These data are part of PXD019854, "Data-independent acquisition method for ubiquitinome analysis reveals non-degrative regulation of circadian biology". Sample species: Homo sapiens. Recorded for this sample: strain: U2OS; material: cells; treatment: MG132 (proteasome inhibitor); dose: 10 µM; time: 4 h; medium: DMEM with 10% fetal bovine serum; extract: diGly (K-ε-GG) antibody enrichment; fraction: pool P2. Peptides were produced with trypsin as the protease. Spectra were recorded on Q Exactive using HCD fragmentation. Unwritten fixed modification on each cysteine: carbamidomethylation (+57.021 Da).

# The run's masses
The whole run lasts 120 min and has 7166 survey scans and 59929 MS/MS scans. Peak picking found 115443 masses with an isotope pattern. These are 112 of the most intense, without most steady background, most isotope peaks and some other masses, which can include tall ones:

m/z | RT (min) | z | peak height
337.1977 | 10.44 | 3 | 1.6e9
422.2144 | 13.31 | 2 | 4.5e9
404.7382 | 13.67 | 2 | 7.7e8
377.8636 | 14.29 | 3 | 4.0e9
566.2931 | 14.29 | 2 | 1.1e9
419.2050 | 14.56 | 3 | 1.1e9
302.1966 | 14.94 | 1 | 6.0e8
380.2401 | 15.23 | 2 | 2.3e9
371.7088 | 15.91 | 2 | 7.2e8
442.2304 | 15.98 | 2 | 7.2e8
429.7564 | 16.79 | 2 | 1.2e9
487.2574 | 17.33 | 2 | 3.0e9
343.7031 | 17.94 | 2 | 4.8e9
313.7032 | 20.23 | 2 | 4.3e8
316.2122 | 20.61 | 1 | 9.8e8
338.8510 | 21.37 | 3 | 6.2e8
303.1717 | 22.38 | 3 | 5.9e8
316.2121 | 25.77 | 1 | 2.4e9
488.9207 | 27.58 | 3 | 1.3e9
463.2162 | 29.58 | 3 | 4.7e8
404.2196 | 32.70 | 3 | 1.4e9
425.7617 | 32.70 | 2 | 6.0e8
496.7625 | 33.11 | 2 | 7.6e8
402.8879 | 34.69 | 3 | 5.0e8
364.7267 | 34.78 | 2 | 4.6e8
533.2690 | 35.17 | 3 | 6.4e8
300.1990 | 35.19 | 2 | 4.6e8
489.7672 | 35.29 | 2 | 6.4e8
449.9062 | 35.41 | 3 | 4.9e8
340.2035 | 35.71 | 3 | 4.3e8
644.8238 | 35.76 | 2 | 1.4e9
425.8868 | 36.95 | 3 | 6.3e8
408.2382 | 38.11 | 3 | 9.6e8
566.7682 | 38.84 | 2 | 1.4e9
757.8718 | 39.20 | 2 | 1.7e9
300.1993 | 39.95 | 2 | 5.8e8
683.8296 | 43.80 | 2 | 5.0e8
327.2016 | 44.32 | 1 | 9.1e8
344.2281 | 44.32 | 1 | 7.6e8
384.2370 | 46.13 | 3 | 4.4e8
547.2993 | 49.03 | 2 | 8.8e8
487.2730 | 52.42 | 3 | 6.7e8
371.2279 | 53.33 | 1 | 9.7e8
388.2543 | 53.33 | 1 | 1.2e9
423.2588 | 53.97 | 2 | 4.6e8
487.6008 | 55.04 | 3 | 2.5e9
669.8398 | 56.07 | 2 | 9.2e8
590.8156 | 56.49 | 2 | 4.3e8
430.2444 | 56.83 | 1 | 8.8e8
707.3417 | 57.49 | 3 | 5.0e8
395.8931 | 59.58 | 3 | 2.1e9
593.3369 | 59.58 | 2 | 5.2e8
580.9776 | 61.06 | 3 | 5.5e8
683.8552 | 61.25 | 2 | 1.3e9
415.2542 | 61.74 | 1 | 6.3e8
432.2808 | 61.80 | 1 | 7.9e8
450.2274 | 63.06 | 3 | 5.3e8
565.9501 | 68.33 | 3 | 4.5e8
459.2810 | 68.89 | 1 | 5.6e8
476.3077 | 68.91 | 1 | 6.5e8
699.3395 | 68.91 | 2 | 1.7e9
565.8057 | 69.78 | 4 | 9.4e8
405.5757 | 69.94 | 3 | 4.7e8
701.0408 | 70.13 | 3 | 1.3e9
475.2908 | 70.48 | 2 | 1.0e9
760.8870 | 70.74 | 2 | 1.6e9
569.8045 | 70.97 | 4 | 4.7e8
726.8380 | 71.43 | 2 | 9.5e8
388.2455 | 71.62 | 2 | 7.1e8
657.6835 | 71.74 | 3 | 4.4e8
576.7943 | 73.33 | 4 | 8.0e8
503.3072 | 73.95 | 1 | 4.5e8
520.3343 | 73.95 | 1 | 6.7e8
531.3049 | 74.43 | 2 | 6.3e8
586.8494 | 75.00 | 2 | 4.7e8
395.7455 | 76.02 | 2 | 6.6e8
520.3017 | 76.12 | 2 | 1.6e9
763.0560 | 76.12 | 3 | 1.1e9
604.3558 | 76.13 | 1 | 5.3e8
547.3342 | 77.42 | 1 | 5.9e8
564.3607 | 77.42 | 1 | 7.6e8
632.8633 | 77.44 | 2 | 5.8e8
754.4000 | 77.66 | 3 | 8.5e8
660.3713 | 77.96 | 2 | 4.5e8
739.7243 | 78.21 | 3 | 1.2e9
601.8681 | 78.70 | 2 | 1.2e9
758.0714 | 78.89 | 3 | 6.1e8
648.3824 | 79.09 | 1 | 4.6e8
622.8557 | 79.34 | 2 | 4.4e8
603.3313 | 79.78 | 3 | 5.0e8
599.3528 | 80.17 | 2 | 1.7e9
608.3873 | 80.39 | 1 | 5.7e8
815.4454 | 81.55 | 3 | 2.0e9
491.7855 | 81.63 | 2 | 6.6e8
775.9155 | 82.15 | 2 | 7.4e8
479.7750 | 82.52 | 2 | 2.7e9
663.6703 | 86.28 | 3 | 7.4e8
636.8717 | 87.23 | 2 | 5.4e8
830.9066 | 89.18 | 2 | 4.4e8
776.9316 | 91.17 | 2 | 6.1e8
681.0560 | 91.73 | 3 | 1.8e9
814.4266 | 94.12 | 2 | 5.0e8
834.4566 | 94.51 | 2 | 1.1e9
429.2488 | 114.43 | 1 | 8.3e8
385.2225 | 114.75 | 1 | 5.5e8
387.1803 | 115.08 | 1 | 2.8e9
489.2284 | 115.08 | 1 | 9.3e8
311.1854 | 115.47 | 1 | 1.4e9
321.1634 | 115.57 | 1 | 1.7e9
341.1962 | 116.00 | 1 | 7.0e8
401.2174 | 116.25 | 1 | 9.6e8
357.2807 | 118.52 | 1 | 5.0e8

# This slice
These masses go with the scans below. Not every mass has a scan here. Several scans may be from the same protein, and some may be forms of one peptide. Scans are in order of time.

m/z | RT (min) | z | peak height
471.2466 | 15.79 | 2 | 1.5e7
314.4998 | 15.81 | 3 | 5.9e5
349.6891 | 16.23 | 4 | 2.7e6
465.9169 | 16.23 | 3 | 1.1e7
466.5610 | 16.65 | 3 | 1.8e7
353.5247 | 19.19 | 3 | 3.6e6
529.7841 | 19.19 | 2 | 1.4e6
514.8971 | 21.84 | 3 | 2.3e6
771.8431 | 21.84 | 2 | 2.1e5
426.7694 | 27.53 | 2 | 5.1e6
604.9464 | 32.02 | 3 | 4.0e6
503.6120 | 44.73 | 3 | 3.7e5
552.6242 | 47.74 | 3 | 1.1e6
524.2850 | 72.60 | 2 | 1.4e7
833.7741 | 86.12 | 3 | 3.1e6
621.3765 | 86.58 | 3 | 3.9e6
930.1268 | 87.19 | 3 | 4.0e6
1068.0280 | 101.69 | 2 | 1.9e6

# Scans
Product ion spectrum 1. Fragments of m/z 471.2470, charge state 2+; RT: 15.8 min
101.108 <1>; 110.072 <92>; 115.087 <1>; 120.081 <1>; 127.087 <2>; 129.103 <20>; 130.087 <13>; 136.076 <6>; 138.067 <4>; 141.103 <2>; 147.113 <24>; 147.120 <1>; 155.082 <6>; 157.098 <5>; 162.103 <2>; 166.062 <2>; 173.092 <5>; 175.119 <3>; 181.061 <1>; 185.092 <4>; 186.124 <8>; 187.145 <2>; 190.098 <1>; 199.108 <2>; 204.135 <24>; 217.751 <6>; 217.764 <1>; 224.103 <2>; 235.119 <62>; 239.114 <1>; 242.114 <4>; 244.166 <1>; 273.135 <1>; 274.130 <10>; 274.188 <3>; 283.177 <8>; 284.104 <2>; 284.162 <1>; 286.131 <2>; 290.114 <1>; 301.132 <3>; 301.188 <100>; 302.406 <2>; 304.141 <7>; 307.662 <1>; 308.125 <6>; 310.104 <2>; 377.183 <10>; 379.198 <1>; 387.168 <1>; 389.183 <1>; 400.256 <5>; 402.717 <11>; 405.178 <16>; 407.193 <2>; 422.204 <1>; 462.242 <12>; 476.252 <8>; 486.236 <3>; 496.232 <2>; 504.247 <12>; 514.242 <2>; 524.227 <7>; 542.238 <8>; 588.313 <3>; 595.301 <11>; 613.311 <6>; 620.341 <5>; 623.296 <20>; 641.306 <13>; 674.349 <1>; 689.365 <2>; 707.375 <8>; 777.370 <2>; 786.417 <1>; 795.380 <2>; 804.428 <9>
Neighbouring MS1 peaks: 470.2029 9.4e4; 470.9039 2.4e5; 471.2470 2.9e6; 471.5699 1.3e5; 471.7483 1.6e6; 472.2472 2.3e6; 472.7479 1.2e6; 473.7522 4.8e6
Ranking:
#1 HPSGYVPGK - 0.99
Interpreted peaks:
101.108 Imm-K
110.072 Imm-H
127.087 int(PG-CO)
129.103 y1-H2O
130.087 y1-NH3
136.076 Imm-Y
147.113 y1
155.082 int(PG)
157.098 int(PS-CO)
185.092 int(PS)
186.124 y2-H2O
204.135 y2
224.103 int(PSG-H2O)
235.119 b2
242.114 int(PSG)
283.177 y3-H2O
284.162 y3-NH3
290.114 int(SGY-H2O)
301.188 y3
304.141 b3-H2O
308.125 int(SGY)
400.256 y4
402.717 y8²⁺
405.178 int(PSGY)
407.193 int(SGYV)
462.242 p-H2O²⁺
504.247 int(PSGYV)
514.242 a5
524.227 b5-H2O
542.238 b5
613.311 a6
620.341 y6
623.296 b6-H2O
641.306 b6
689.365 y7-H2O
707.375 y7
777.370 b8-H2O
786.417 y8-H2O
795.380 b8
804.428 y8

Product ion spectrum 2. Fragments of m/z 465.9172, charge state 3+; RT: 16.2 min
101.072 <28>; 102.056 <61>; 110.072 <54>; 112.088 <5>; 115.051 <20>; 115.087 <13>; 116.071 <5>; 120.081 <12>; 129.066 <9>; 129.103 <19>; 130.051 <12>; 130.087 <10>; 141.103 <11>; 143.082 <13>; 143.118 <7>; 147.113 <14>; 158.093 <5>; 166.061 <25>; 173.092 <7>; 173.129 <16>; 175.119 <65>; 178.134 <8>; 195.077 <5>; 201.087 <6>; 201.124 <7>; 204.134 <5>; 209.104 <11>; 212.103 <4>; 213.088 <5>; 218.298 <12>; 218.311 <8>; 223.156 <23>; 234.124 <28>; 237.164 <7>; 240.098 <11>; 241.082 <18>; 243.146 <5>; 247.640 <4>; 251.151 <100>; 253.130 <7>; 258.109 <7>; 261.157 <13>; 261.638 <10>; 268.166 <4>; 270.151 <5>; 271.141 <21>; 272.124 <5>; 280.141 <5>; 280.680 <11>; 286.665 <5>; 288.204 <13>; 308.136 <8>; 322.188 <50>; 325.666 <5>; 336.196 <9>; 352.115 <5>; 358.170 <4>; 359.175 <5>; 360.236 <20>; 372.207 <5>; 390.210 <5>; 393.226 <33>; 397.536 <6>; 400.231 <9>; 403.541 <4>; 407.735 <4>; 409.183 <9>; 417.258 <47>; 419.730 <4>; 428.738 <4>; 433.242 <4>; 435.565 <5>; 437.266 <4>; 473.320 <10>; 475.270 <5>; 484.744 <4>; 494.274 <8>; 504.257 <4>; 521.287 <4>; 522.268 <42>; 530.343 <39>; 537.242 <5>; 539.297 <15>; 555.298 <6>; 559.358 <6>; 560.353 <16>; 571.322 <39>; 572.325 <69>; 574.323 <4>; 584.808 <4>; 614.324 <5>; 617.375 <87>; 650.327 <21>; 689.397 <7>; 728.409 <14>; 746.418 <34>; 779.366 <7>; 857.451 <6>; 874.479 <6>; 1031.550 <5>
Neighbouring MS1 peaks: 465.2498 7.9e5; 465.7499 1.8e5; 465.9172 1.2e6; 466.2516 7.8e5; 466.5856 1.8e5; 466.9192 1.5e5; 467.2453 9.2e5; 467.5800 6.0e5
Ranking:
#1 LHAAEQESLK[+114.0429]R - 0.99
Interpreted peaks:
101.072 Imm-Q
102.056 Imm-E
110.072 Imm-H
112.088 Imm-R-NH3
115.087 int(AA-CO)
143.082 int(AA)
158.093 y1-NH3
173.092 int(AE-CO)
173.129 int(SL-CO)
175.119 y1
201.087 int(AE)
201.124 int(SL)
209.104 int(HA)
223.156 a2
240.098 int(EQ-H2O)
251.151 b2
258.109 int(EQ)
261.638 b5²⁺
272.124 int(AAE)
280.141 int(HAA)
322.188 b3
325.666 b6²⁺
393.226 b4
400.231 y2-NH3
409.183 int(HAAE)
417.258 y2
428.738 y6-H2O²⁺
494.274 a5
504.257 b5-H2O
522.268 b5
530.343 y3
617.375 y4
650.327 b6
728.409 y5-H2O
746.418 y5
779.366 b7
857.451 y6-NH3
874.479 y6

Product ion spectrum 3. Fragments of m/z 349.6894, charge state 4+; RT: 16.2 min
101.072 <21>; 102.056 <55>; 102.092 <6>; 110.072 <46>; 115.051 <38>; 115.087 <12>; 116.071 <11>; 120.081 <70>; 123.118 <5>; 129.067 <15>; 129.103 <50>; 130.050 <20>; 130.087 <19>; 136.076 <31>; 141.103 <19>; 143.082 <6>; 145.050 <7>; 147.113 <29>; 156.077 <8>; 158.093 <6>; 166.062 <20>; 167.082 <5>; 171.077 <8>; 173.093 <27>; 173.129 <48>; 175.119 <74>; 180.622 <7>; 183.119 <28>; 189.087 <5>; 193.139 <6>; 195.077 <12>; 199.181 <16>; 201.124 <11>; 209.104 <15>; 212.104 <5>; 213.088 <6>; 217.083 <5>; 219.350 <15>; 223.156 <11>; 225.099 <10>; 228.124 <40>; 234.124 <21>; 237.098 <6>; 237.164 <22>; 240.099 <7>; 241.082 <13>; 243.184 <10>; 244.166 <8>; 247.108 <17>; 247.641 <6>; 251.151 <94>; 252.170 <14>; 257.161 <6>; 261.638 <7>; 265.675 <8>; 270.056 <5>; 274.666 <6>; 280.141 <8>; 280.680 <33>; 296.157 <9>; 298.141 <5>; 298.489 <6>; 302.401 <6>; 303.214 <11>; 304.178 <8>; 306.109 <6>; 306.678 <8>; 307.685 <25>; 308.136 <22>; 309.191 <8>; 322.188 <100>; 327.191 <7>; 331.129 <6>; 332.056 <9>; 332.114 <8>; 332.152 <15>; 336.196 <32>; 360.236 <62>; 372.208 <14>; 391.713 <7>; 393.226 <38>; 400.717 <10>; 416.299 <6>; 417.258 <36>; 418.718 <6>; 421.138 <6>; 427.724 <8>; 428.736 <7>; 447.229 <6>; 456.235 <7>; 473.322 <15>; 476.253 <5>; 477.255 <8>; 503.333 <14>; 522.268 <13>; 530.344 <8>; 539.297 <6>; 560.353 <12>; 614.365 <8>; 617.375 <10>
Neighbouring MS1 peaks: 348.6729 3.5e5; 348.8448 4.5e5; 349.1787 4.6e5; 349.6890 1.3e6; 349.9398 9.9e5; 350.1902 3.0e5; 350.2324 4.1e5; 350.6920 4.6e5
Same neutral mass as scan 2, at another charge and at about the same time. The peaks in common include that scan's b3, b4, b5, b5²⁺, y1, y2, y3 and y4.
Ranking:
#1 LHAAEQESLK[+114.0429]R - 0.99
Interpreted peaks:
101.072 Imm-Q
102.056 Imm-E
110.072 Imm-H
158.093 y1-NH3
175.119 y1
223.156 a2
251.151 b2
257.161 y3-NH3²⁺
261.638 b5²⁺
265.675 y3²⁺
280.141 int(HAA)
304.178 b3-H2O
309.191 y4²⁺
322.188 b3
393.226 b4
417.258 y2
428.736 y6-H2O²⁺
522.268 b5
530.344 y3
617.375 y4

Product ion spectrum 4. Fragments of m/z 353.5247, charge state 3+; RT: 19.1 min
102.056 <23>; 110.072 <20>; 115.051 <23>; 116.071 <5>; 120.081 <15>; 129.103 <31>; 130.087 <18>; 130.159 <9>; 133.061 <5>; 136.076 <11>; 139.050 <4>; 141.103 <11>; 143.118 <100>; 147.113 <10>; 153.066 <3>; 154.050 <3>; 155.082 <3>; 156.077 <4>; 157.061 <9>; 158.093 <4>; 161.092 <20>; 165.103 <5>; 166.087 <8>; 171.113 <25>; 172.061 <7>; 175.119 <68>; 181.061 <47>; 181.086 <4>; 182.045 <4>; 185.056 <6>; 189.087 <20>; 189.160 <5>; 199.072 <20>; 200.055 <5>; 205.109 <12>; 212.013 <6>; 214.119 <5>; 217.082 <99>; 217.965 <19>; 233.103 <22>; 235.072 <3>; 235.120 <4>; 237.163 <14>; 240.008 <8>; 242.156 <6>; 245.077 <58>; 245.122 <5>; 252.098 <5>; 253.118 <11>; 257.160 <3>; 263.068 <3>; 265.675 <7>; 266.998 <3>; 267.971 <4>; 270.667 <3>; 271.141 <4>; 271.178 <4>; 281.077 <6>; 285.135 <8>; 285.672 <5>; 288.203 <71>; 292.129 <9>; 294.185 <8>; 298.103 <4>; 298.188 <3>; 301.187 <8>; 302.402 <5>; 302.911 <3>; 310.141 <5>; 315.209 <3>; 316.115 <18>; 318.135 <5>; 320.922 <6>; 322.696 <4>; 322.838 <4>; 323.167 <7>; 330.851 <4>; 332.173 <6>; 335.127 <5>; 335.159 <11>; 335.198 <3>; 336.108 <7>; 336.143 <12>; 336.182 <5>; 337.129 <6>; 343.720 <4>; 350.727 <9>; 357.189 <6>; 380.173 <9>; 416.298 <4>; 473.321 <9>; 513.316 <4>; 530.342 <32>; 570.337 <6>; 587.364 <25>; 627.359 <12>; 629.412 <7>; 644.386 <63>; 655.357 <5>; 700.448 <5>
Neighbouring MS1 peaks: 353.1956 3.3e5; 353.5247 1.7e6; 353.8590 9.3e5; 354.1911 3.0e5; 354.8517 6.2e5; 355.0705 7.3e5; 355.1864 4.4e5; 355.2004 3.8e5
Ranking:
#1 DEAVNK[+114.0429]IR - 0.99
Interpreted peaks:
102.056 Imm-E
158.093 y1-NH3
175.119 y1
217.082 a2
245.077 b2
257.160 y3-NH3²⁺
265.675 y3²⁺
271.178 y2-NH3
288.203 y2
298.103 b3-H2O
316.115 b3
322.696 y4²⁺
513.316 y3-NH3
530.342 y3
627.359 y4-NH3
644.386 y4

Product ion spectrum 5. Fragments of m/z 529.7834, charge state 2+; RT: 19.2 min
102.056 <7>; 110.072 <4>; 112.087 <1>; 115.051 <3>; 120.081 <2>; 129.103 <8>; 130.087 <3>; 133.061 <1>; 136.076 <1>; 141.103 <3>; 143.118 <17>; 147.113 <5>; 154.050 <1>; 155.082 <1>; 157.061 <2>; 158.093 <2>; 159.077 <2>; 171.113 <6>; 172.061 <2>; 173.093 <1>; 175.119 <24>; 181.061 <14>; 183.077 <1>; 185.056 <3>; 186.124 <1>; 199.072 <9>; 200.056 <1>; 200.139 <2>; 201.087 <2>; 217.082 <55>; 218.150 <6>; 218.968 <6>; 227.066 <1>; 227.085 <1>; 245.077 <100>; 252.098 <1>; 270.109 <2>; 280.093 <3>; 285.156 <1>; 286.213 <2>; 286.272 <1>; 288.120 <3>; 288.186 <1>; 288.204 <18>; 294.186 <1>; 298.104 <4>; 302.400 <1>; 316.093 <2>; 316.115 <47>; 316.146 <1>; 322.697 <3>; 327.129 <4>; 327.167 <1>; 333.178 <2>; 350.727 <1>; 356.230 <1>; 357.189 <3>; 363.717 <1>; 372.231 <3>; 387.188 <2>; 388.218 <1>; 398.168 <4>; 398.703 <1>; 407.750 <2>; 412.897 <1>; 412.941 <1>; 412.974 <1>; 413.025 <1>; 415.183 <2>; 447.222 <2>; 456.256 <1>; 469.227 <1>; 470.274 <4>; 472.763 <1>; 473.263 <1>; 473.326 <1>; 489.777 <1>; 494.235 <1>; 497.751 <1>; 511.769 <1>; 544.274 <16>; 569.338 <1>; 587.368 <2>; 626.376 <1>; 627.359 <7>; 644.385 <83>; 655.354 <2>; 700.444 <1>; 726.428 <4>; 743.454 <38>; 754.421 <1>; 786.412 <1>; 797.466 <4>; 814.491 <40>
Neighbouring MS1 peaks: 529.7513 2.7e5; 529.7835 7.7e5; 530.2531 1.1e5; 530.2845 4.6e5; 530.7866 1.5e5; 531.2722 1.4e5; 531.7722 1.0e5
The same neutral mass as scan 4, at another charge and at about the same time. Recurring here: that scan's b2, b3, y1, y2, y4 and y4²⁺.
Ranking:
#1 DEAVNK[+114.0429]IR - 0.95
Interpreted peaks:
102.056 Imm-E
112.087 Imm-R-NH3
143.118 int(AV-CO)
158.093 y1-NH3
171.113 int(AV)
173.093 int(EA-CO)
175.119 y1
183.077 int(EA-H2O)
201.087 int(EA)
217.082 a2
227.066 b2-H2O
245.077 b2
285.156 int(AVN)
288.120 a3
288.204 y2
298.104 b3-H2O
316.115 b3
322.697 y4²⁺
356.230 int(K[+114.0429]I)
357.189 int(NK[+114.0429])
363.717 y5-NH3²⁺
372.231 y5²⁺
387.188 a4
407.750 y6²⁺
415.183 b4
456.256 int(VNK[+114.0429])
470.274 int(NK[+114.0429]I)
569.338 int(VNK[+114.0429]I)
626.376 y4-H2O
627.359 y4-NH3
644.385 y4
726.428 y5-NH3
743.454 y5
797.466 y6-NH3
814.491 y6

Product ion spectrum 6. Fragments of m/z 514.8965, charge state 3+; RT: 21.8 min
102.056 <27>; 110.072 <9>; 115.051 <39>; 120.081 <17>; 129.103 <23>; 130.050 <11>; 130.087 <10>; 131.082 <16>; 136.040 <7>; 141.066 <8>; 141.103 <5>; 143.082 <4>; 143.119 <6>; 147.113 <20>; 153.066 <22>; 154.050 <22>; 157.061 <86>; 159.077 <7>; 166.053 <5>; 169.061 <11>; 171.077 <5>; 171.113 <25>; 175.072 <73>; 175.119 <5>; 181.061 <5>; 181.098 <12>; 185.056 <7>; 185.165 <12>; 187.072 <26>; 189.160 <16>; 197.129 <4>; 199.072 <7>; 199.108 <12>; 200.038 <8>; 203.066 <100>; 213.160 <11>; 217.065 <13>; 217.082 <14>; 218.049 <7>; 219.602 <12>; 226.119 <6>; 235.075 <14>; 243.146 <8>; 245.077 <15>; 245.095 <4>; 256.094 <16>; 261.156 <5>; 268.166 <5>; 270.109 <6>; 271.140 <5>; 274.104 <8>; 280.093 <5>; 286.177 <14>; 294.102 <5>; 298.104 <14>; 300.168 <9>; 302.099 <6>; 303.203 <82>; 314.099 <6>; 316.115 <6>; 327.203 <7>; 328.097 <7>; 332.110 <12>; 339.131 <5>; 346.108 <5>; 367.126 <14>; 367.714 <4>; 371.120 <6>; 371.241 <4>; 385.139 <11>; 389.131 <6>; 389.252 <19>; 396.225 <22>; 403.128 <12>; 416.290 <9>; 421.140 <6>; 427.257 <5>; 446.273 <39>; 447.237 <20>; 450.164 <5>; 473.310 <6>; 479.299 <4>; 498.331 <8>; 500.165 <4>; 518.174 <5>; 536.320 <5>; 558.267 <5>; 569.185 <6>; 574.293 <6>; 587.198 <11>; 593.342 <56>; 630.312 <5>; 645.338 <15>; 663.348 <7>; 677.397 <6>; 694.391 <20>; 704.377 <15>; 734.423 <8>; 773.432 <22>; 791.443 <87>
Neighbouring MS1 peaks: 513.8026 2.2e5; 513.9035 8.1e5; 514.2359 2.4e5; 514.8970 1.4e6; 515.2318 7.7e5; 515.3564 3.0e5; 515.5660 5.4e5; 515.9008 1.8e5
Ranking:
#1 SDEGESM[+15.9949]PTFGK[+114.0429]K - 0.99
Interpreted peaks:
102.056 Imm-E
120.081 Imm-F
129.103 y1-H2O
130.087 y1-NH3
147.113 y1
175.072 a2
185.056 b2-H2O
203.066 b2
256.094 int(GES-H2O)
274.104 int(GES)
298.104 int(EGE-H2O)
302.099 int(DEG)
314.099 b3-H2O
316.115 int(EGE)
332.110 b3
371.120 b4-H2O
371.241 y2-H2O
389.131 b4
389.252 y2
396.225 y6²⁺
421.140 int(GESM[+15.9949])
446.273 y3
447.237 int(FGK[+114.0429])
500.165 b5-H2O
518.174 b5
587.198 b6-H2O
593.342 y4
645.338 int(PTFGK[+114.0429])
694.391 y5
773.432 y6-H2O
791.443 y6

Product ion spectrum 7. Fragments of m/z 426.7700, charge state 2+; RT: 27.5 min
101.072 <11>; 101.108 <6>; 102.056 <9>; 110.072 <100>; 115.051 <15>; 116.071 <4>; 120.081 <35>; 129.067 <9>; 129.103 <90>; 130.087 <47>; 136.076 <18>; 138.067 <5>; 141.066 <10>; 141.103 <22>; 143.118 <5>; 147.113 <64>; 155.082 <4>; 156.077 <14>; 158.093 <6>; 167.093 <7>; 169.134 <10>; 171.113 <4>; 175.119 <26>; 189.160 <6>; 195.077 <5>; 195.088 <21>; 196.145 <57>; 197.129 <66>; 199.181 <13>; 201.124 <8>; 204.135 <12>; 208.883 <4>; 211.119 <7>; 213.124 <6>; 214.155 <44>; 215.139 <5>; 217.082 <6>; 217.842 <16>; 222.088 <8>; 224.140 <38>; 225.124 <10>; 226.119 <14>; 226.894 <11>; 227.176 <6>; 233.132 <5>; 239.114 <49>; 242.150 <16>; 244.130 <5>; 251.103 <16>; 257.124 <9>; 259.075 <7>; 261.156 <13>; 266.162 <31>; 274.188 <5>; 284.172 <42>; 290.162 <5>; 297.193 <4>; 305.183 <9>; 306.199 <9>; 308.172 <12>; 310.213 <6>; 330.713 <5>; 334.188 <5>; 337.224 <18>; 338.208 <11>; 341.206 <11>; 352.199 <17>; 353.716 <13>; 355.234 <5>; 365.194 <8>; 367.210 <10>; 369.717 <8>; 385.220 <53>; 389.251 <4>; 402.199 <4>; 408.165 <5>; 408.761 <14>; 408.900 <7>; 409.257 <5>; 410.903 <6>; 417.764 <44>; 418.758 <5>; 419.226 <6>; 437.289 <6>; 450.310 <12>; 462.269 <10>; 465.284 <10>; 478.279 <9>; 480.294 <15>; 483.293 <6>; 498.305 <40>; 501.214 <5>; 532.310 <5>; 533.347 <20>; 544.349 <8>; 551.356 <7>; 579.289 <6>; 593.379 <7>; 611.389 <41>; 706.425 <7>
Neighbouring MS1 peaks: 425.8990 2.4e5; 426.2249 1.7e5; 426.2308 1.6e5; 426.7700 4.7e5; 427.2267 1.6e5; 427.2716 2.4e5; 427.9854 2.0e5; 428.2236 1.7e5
Ranking:
#1 QLLLTHK - 0.50
#2 QLIITHK - 0.50
The sequence fits with Ile and with Leu.
Interpreted peaks for the leading candidate:
101.072 a1
101.108 Imm-K
110.072 Imm-H
129.103 y1-H2O
130.087 y1-NH3
147.113 y1
197.129 int(LT-H2O)
199.181 int(LL-CO)
211.119 int(TH-CO)
214.155 a2
215.139 int(LT)
224.140 b2-H2O
225.124 b2-NH3
227.176 int(LL)
239.114 int(TH)
242.150 b2
266.162 y2-H2O
284.172 y2
297.193 y5-H2O²⁺
306.199 y5²⁺
334.188 int(LTH-H2O)
337.224 b3-H2O
338.208 b3-NH3
352.199 int(LTH)
353.716 b6²⁺
355.234 b3
367.210 y3-H2O
385.220 y3
417.764 p-H2O²⁺
450.310 b4-H2O
465.284 int(LLTH)
480.294 y4-H2O
498.305 y4
551.356 b5-H2O
593.379 y5-H2O
611.389 y5
706.425 b6

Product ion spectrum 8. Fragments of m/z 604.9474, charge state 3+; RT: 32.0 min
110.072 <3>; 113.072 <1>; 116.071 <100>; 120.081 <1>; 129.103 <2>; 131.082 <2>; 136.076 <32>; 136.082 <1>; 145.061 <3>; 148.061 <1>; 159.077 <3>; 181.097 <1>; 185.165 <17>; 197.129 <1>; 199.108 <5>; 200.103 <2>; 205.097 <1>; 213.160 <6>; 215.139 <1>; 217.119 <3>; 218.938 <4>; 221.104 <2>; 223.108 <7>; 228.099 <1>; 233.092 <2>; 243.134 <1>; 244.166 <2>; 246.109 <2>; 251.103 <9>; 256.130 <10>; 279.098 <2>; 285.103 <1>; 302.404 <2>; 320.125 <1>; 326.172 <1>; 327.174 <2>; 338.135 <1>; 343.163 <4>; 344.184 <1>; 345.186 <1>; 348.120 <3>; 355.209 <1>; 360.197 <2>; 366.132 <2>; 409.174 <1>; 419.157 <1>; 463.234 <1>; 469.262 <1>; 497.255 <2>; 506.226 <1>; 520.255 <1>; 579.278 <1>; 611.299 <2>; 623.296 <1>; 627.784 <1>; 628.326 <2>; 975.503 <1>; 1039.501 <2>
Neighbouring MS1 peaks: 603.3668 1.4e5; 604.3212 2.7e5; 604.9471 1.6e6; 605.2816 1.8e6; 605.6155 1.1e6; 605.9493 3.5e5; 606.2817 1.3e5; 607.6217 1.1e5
Ranking:
#1 LVM[+15.9949]HNK[+114.0429]ADYSYSGTP - 0.99
Interpreted peaks:
110.072 Imm-H
116.071 y1
131.082 int(GT-CO)
136.076 Imm-Y
145.061 int(SG)
159.077 int(GT)
185.165 a2
199.108 y2-H2O
213.160 b2
217.119 y2
223.108 int(YS-CO)
228.099 int(SGT-H2O)
233.092 int(YS-H2O)
246.109 int(SGT)
251.103 int(YS)
256.130 y3-H2O
279.098 int(DY)
285.103 int(M[+15.9949]H)
320.125 int(SYS-H2O)
338.135 int(SYS)
343.163 y4-H2O
348.120 int(DYS-H2O)
360.197 b3
366.132 int(DYS)
409.174 int(YSGT)
469.262 a4
497.255 b4
506.226 y5-H2O
520.255 b8²⁺
611.299 b5
975.503 b8-CH4SO
1039.501 b8

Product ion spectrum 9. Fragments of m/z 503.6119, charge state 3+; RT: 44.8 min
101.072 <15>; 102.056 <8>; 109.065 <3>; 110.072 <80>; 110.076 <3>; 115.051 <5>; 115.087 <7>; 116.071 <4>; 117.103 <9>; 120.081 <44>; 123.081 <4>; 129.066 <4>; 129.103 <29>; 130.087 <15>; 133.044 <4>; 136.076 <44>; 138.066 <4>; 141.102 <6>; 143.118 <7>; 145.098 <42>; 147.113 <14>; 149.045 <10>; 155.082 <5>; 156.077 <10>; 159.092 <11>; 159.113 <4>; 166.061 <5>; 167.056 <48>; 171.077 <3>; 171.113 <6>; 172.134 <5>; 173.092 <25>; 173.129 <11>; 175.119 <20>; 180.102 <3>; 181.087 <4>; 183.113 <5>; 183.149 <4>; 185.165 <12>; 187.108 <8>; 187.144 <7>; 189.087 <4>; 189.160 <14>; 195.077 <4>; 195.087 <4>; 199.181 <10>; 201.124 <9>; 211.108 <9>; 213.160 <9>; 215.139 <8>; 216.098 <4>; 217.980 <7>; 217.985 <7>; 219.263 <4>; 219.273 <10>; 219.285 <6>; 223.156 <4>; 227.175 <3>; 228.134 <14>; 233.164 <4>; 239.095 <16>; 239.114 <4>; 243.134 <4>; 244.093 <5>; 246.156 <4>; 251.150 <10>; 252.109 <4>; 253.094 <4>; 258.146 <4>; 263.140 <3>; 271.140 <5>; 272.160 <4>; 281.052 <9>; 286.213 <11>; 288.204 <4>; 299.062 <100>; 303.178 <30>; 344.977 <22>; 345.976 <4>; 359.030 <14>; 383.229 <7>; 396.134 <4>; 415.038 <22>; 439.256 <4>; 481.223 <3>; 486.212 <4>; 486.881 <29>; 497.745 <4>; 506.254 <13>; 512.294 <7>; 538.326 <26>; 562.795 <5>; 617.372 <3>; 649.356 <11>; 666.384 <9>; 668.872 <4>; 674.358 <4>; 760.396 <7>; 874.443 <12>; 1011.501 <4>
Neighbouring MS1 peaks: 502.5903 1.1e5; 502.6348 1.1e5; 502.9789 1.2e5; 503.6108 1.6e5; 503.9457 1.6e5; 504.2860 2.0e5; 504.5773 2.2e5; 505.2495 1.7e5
Ranking:
#1 TAVLLHNTQLDQR - 0.90
Interpreted peaks:
101.072 Imm-Q
110.072 Imm-H
145.098 a2
155.082 b2-H2O
173.092 b2
175.119 y1
272.160 b3
303.178 y2
497.745 y8-NH3²⁺
506.254 y8²⁺
562.795 y9²⁺
668.872 y11²⁺
760.396 y6
874.443 y7
1011.501 y8

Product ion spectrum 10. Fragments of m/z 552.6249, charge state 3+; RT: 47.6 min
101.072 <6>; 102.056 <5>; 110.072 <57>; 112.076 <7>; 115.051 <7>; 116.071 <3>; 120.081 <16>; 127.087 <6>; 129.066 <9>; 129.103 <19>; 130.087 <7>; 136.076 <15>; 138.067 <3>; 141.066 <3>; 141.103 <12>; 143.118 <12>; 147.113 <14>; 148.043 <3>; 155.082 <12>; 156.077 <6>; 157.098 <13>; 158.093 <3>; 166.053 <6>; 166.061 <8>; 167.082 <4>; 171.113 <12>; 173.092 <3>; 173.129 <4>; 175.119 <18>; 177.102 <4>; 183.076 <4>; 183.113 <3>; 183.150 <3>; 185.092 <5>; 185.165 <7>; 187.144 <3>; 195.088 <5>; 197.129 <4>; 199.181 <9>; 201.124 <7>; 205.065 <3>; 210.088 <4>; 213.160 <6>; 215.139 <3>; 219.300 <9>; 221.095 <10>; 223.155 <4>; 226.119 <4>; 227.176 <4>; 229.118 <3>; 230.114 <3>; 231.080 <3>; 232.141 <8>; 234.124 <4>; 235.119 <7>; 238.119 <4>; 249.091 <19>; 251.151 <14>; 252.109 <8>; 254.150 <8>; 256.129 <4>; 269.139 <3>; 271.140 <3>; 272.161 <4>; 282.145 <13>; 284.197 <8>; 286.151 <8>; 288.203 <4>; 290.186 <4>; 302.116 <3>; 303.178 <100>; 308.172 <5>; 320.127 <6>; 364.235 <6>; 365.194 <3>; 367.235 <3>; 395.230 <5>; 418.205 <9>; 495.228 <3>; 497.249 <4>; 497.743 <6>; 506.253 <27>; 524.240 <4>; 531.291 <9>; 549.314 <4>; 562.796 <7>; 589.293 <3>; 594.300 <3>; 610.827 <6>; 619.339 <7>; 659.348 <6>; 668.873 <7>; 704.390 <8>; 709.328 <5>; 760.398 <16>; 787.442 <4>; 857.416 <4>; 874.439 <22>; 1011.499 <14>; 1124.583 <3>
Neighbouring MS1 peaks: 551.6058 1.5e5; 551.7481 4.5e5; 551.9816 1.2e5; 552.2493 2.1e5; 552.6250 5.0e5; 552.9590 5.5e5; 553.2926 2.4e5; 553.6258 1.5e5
Relative to scan 9, the neutral mass is about 147.04 Da heavier. Recurring here: that scan's y1, y2, y6, y7, y8, y8²⁺, y9²⁺ and y11²⁺. Moved by the same mass: scan 9's b2 to 320.127 (b3 here).
Ranking:
#1 M[+15.9949]TAVLLHNTQLDQR - 0.99
Interpreted peaks:
101.072 Imm-Q
110.072 Imm-H
143.118 int(AV-CO)
155.082 int(TA-H2O)
158.093 y1-NH3
171.113 int(AV)
173.092 int(TA)
175.119 y1
185.092 b2-CH4SO
185.165 int(VL-CO)
199.181 int(LL-CO)
201.124 int(LD-CO)
213.160 int(VL)
221.095 a2
223.155 int(LH-CO)
227.176 int(LL)
229.118 int(LD)
230.114 int(TQ)
231.080 b2-H2O
249.091 b2
251.151 int(LH)
252.109 int(HN)
254.150 int(TAV-H2O)
256.129 b3-CH4SO
272.161 int(TAV)
284.197 int(AVL)
286.151 y2-NH3
302.116 b3-H2O
303.178 y2
320.127 b3
364.235 int(LLH)
365.194 int(LHN)
418.205 y3
497.249 y8-H2O²⁺
497.743 y8-NH3²⁺
506.253 y8²⁺
531.291 y4
562.796 y9²⁺
610.827 b11-H2O²⁺
619.339 y10²⁺
659.348 y5
668.873 y11²⁺
704.390 y12²⁺
760.398 y6
857.416 y7-NH3
874.439 y7
1011.499 y8
1124.583 y9

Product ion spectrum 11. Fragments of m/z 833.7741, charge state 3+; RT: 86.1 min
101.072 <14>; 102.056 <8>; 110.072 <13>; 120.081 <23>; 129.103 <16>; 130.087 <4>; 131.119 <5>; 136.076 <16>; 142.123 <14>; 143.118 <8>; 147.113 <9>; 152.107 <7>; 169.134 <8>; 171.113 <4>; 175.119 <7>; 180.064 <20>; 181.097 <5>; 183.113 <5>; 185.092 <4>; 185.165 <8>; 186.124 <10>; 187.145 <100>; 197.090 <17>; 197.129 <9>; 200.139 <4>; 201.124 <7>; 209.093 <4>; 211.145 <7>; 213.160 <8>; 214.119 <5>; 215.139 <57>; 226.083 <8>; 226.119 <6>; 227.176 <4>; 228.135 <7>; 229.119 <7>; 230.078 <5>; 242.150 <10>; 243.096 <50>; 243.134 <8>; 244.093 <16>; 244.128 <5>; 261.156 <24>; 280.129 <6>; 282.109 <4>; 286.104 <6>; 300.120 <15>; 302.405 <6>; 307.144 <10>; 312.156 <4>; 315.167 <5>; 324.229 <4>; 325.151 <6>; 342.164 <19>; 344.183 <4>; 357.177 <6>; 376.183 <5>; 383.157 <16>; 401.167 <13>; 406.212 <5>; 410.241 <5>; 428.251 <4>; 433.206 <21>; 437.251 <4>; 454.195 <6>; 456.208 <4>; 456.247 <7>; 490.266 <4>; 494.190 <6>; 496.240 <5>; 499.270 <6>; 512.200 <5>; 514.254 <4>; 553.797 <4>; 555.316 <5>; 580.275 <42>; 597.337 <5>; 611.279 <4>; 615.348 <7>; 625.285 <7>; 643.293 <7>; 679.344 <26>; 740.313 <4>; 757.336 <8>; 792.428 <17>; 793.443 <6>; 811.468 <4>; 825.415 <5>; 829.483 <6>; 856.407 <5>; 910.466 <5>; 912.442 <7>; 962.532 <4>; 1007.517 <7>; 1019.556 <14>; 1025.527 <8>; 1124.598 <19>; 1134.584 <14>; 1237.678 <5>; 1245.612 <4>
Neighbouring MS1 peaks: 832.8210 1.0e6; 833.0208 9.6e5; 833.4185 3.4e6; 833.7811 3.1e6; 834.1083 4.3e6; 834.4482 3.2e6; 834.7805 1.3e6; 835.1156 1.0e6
Ranking:
#1 LTSDATVHSIVIQDGGLLVFGDNK - 0.99
Interpreted peaks:
101.072 Imm-Q
110.072 Imm-H
120.081 Imm-F
129.103 y1-H2O
130.087 y1-NH3
143.118 int(GL-CO)
147.113 y1
171.113 int(GL)
183.113 int(TV-H2O)
185.165 int(IV-CO)
187.145 a2
197.129 b2-H2O
201.124 int(TV)
213.160 int(IV)
215.139 b2
227.176 int(LL)
228.135 int(GGL)
230.078 int(DN)
242.150 int(IQ)
244.093 int(QD)
244.128 y2-NH3
261.156 y2
357.177 int(IQD)
376.183 y3
433.206 y4
437.251 int(VHSI)
456.247 int(VIQD)
553.797 b11-H2O²⁺
580.275 y5
679.344 y6
792.428 y7
825.415 b8
912.442 b9
962.532 y9
1007.517 b10-H2O
1019.556 y10
1025.527 b10
1124.598 b11
1134.584 y11
1237.678 b12
1245.612 y12-NH3

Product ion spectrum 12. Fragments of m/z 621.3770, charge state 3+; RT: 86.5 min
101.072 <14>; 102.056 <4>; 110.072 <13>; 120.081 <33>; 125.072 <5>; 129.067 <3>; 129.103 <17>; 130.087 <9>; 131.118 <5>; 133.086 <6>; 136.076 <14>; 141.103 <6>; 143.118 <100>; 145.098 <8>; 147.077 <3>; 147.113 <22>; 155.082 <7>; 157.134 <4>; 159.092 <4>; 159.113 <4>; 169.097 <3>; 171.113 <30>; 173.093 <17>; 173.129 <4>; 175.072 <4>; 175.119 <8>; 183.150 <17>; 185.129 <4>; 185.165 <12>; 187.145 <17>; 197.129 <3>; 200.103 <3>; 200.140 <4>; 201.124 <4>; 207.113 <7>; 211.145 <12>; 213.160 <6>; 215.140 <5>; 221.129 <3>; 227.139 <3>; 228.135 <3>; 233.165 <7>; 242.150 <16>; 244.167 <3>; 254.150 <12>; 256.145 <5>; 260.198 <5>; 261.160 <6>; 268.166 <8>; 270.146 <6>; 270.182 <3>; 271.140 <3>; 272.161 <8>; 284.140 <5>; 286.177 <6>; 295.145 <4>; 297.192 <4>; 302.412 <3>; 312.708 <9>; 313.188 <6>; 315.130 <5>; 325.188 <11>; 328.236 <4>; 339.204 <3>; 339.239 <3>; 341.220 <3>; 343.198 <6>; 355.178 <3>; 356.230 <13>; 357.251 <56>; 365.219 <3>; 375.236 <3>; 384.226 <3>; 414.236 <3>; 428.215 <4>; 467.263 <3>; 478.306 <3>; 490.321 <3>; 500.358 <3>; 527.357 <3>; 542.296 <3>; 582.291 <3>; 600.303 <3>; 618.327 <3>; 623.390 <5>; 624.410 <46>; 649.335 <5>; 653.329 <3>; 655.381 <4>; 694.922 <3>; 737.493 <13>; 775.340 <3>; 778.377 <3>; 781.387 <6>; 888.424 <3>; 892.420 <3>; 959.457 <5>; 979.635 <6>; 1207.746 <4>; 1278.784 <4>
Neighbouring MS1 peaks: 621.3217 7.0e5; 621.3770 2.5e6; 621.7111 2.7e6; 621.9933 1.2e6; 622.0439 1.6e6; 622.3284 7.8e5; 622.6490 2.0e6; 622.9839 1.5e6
Ranking:
#1 GITALQADIK[+114.0429]LPGIPIK - 0.99
Interpreted peaks:
101.072 Imm-Q
129.103 y1-H2O
130.087 y1-NH3
143.118 a2
145.098 int(TA-CO)
147.113 y1
155.082 int(PG)
157.134 int(AL-CO)
171.113 b2
173.093 int(TA)
183.150 int(LP-CO)
185.129 int(AL)
187.145 int(IT-CO)
197.129 int(IT-H2O)
200.103 int(QA)
211.145 int(LP)
215.140 int(IT)
242.150 int(LQ)
244.167 a3
254.150 b3-H2O
260.198 y2
268.166 int(LPG)
272.161 b3
286.177 int(ITA)
312.708 y6²⁺
313.188 int(ALQ)
315.130 int(QAD)
325.188 b4-H2O
328.236 int(IK[+114.0429]-CO)
339.239 y3-H2O
343.198 b4
356.230 int(IK[+114.0429])
357.251 y3
365.219 int(PGIP)
384.226 int(ALQA)
414.236 int(TALQ)
428.215 int(LQAD)
478.306 int(PGIPI)
490.321 y8²⁺
527.357 y5
542.296 int(ADIK[+114.0429])
624.410 y6
655.381 b7
694.922 y12-H2O²⁺
737.493 y7
979.635 y8
1207.746 y10
1278.784 y11

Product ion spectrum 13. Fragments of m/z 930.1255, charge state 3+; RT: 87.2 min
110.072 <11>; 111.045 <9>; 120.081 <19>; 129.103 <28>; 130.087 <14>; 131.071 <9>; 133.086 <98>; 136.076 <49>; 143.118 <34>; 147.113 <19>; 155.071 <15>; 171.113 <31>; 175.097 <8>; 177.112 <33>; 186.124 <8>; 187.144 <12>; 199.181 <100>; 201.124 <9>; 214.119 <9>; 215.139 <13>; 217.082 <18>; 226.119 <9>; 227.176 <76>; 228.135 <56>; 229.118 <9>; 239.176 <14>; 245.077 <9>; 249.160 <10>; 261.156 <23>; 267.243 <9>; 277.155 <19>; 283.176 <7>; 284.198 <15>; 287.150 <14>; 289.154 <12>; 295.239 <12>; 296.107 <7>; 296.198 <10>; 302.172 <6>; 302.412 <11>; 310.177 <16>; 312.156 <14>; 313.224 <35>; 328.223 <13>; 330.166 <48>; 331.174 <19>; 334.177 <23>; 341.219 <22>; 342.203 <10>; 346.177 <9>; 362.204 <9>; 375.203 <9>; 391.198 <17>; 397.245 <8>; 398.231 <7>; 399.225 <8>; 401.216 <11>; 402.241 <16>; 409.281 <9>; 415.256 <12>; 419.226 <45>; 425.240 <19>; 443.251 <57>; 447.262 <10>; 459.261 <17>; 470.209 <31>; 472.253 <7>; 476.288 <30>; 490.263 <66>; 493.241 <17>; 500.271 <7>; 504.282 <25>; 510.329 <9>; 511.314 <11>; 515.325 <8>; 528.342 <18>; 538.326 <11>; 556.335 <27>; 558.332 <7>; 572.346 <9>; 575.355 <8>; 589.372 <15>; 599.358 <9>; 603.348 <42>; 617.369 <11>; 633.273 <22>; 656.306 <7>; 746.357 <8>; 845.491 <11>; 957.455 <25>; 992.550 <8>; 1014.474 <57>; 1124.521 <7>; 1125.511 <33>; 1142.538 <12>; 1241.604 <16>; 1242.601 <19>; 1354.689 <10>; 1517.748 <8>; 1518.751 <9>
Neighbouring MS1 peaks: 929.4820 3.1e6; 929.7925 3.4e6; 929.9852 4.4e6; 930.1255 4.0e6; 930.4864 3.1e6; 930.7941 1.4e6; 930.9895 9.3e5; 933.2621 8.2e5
Ranking:
#1 LLTDILGIEDYNGDM[+15.9949]DFK[+114.0429]IAGTNK picked at isotope +2 - 0.80
#2 LLTDILGIEDYN[+0.9840]GDM[+15.9949]DFK[+114.0429]IAGTNK picked at isotope +1 - 0.15
The 1 Da shift has two readings: isotope or deamidation.
Interpreted peaks for the leading candidate:
120.081 Imm-F
129.103 y1-H2O
130.087 y1-NH3
136.076 Imm-Y
147.113 y1
199.181 a2
227.176 b2
261.156 y2
284.198 int(ILG)
312.156 int(LTD-H2O)
328.223 b3
330.166 int(LTD)
342.203 int(DIL)
362.204 y3
399.225 int(DILG)
401.216 y4-H2O
415.256 a4
419.226 y4
425.240 b4-H2O
443.251 b4
472.253 y5-H2O
490.263 y5
528.342 a5
538.326 b5-H2O
556.335 b5
603.348 y6
845.491 y7
992.550 y8

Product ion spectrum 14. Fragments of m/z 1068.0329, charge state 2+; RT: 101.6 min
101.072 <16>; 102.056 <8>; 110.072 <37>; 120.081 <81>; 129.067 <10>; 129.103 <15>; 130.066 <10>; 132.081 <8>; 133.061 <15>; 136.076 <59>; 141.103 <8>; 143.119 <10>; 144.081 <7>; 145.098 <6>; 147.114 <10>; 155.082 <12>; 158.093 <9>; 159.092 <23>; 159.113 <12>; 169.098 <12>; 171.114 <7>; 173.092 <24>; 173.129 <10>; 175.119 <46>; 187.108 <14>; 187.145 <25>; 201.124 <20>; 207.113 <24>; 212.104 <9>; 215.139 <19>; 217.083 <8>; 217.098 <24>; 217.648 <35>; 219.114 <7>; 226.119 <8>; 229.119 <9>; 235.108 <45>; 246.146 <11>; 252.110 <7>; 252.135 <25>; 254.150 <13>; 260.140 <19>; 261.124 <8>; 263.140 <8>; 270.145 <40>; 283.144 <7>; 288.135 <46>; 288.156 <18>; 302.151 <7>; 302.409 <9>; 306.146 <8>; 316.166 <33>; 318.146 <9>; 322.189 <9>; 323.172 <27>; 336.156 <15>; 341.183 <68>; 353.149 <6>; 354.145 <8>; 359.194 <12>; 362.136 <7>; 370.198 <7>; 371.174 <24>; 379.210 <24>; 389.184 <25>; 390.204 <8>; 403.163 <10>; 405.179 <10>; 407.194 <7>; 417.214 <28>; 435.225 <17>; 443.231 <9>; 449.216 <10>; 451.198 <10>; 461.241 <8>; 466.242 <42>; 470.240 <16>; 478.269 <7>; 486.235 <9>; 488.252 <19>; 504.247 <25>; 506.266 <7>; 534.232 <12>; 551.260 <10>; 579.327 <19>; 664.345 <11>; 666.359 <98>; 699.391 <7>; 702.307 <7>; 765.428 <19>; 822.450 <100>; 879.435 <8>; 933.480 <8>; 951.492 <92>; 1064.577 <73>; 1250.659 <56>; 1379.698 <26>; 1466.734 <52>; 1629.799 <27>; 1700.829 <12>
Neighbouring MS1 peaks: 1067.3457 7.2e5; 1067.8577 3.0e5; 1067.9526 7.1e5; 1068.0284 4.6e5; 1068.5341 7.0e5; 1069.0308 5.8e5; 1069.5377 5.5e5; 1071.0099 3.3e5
Ranking:
#1 FSVTAYSEWIEGVSLSGFR - 0.99
Interpreted peaks:
102.056 Imm-E
120.081 Imm-F
136.076 Imm-Y
145.098 int(TA-CO)
155.082 int(TA-H2O)
158.093 y1-NH3
159.092 Imm-W
159.113 int(SV-CO)
169.098 int(SV-H2O)
173.092 int(TA)
173.129 int(VT-CO)
175.119 y1
187.108 int(SV)
201.124 int(VT)
207.113 a2
217.083 int(SE)
217.098 b2-H2O
235.108 b2
270.145 int(SVT-H2O)
288.156 int(SVT)
316.166 b3-H2O
318.146 int(TAY-H2O)
322.189 y2
336.156 int(TAY)
359.194 int(SVTA)
379.210 y3
403.163 int(SEW)
417.214 b4-H2O
435.225 b4
449.216 y4-NH3
466.242 y4
478.269 a5
486.235 int(WIEG)
488.252 b5-H2O
506.266 b5
579.327 y5
666.359 y6
765.428 y7
822.450 y8
933.480 y9-H2O
951.492 y9
1064.577 y10
1250.659 y11
1379.698 y12
1466.734 y13
1629.799 y14
1700.829 y15

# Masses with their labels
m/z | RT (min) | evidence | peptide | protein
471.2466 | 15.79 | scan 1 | HPSGYVPGK | CEMIP2
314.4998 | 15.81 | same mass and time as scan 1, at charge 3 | HPSGYVPGK | CEMIP2
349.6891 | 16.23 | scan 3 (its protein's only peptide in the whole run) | LHAAEQESLK[+114.0429]R | MGAT4B (rests on one peptide)
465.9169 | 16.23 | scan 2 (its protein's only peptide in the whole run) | LHAAEQESLK[+114.0429]R | MGAT4B (rests on one peptide)
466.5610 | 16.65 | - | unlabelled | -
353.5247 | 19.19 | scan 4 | DEAVNK[+114.0429]IR | PNPT1
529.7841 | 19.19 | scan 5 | DEAVNK[+114.0429]IR | PNPT1
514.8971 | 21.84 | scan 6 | SDEGESM[+15.9949]PTFGK[+114.0429]K | CEMIP2
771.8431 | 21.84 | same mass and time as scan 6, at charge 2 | SDEGESM[+15.9949]PTFGK[+114.0429]K | CEMIP2
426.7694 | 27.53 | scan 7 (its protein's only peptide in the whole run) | QLLLTHK (I or L uncertain) | CREB5 (or a close relative) (rests on one peptide)
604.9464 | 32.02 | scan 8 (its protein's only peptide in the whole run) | LVM[+15.9949]HNK[+114.0429]ADYSYSGTP | UNC119 (rests on one peptide)
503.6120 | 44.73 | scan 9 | TAVLLHNTQLDQR | PNPT1
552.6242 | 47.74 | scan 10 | M[+15.9949]TAVLLHNTQLDQR | PNPT1
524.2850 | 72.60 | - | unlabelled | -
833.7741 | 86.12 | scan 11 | LTSDATVHSIVIQDGGLLVFGDNK | CEMIP2
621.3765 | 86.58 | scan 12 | GITALQADIK[+114.0429]LPGIPIK | PNPT1
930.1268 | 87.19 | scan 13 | LLTDILGIEDYNGDM[+15.9949]DFK[+114.0429]IAGTNK picked at isotope +2 (uncertain) | PNPT1
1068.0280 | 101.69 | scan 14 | FSVTAYSEWIEGVSLSGFR | CEMIP2

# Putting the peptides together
- Scans 1, 6, 11 and 14: 4 peptides of Cell surface hyaluronidase CEMIP2 (CEMIP2, Q9UHN6). These scans cover residues 23-31, 143-166, 208-220 and 391-409 of its 1383 residues.
- Scans 4, 5, 9, 10, 12 and 13: 5 peptides of Polyribonucleotide nucleotidyltransferase 1, mitochondrial (PNPT1, Q8TCS8). These scans cover residues 310-317, 529-569 and 702-715 of its 783 residues.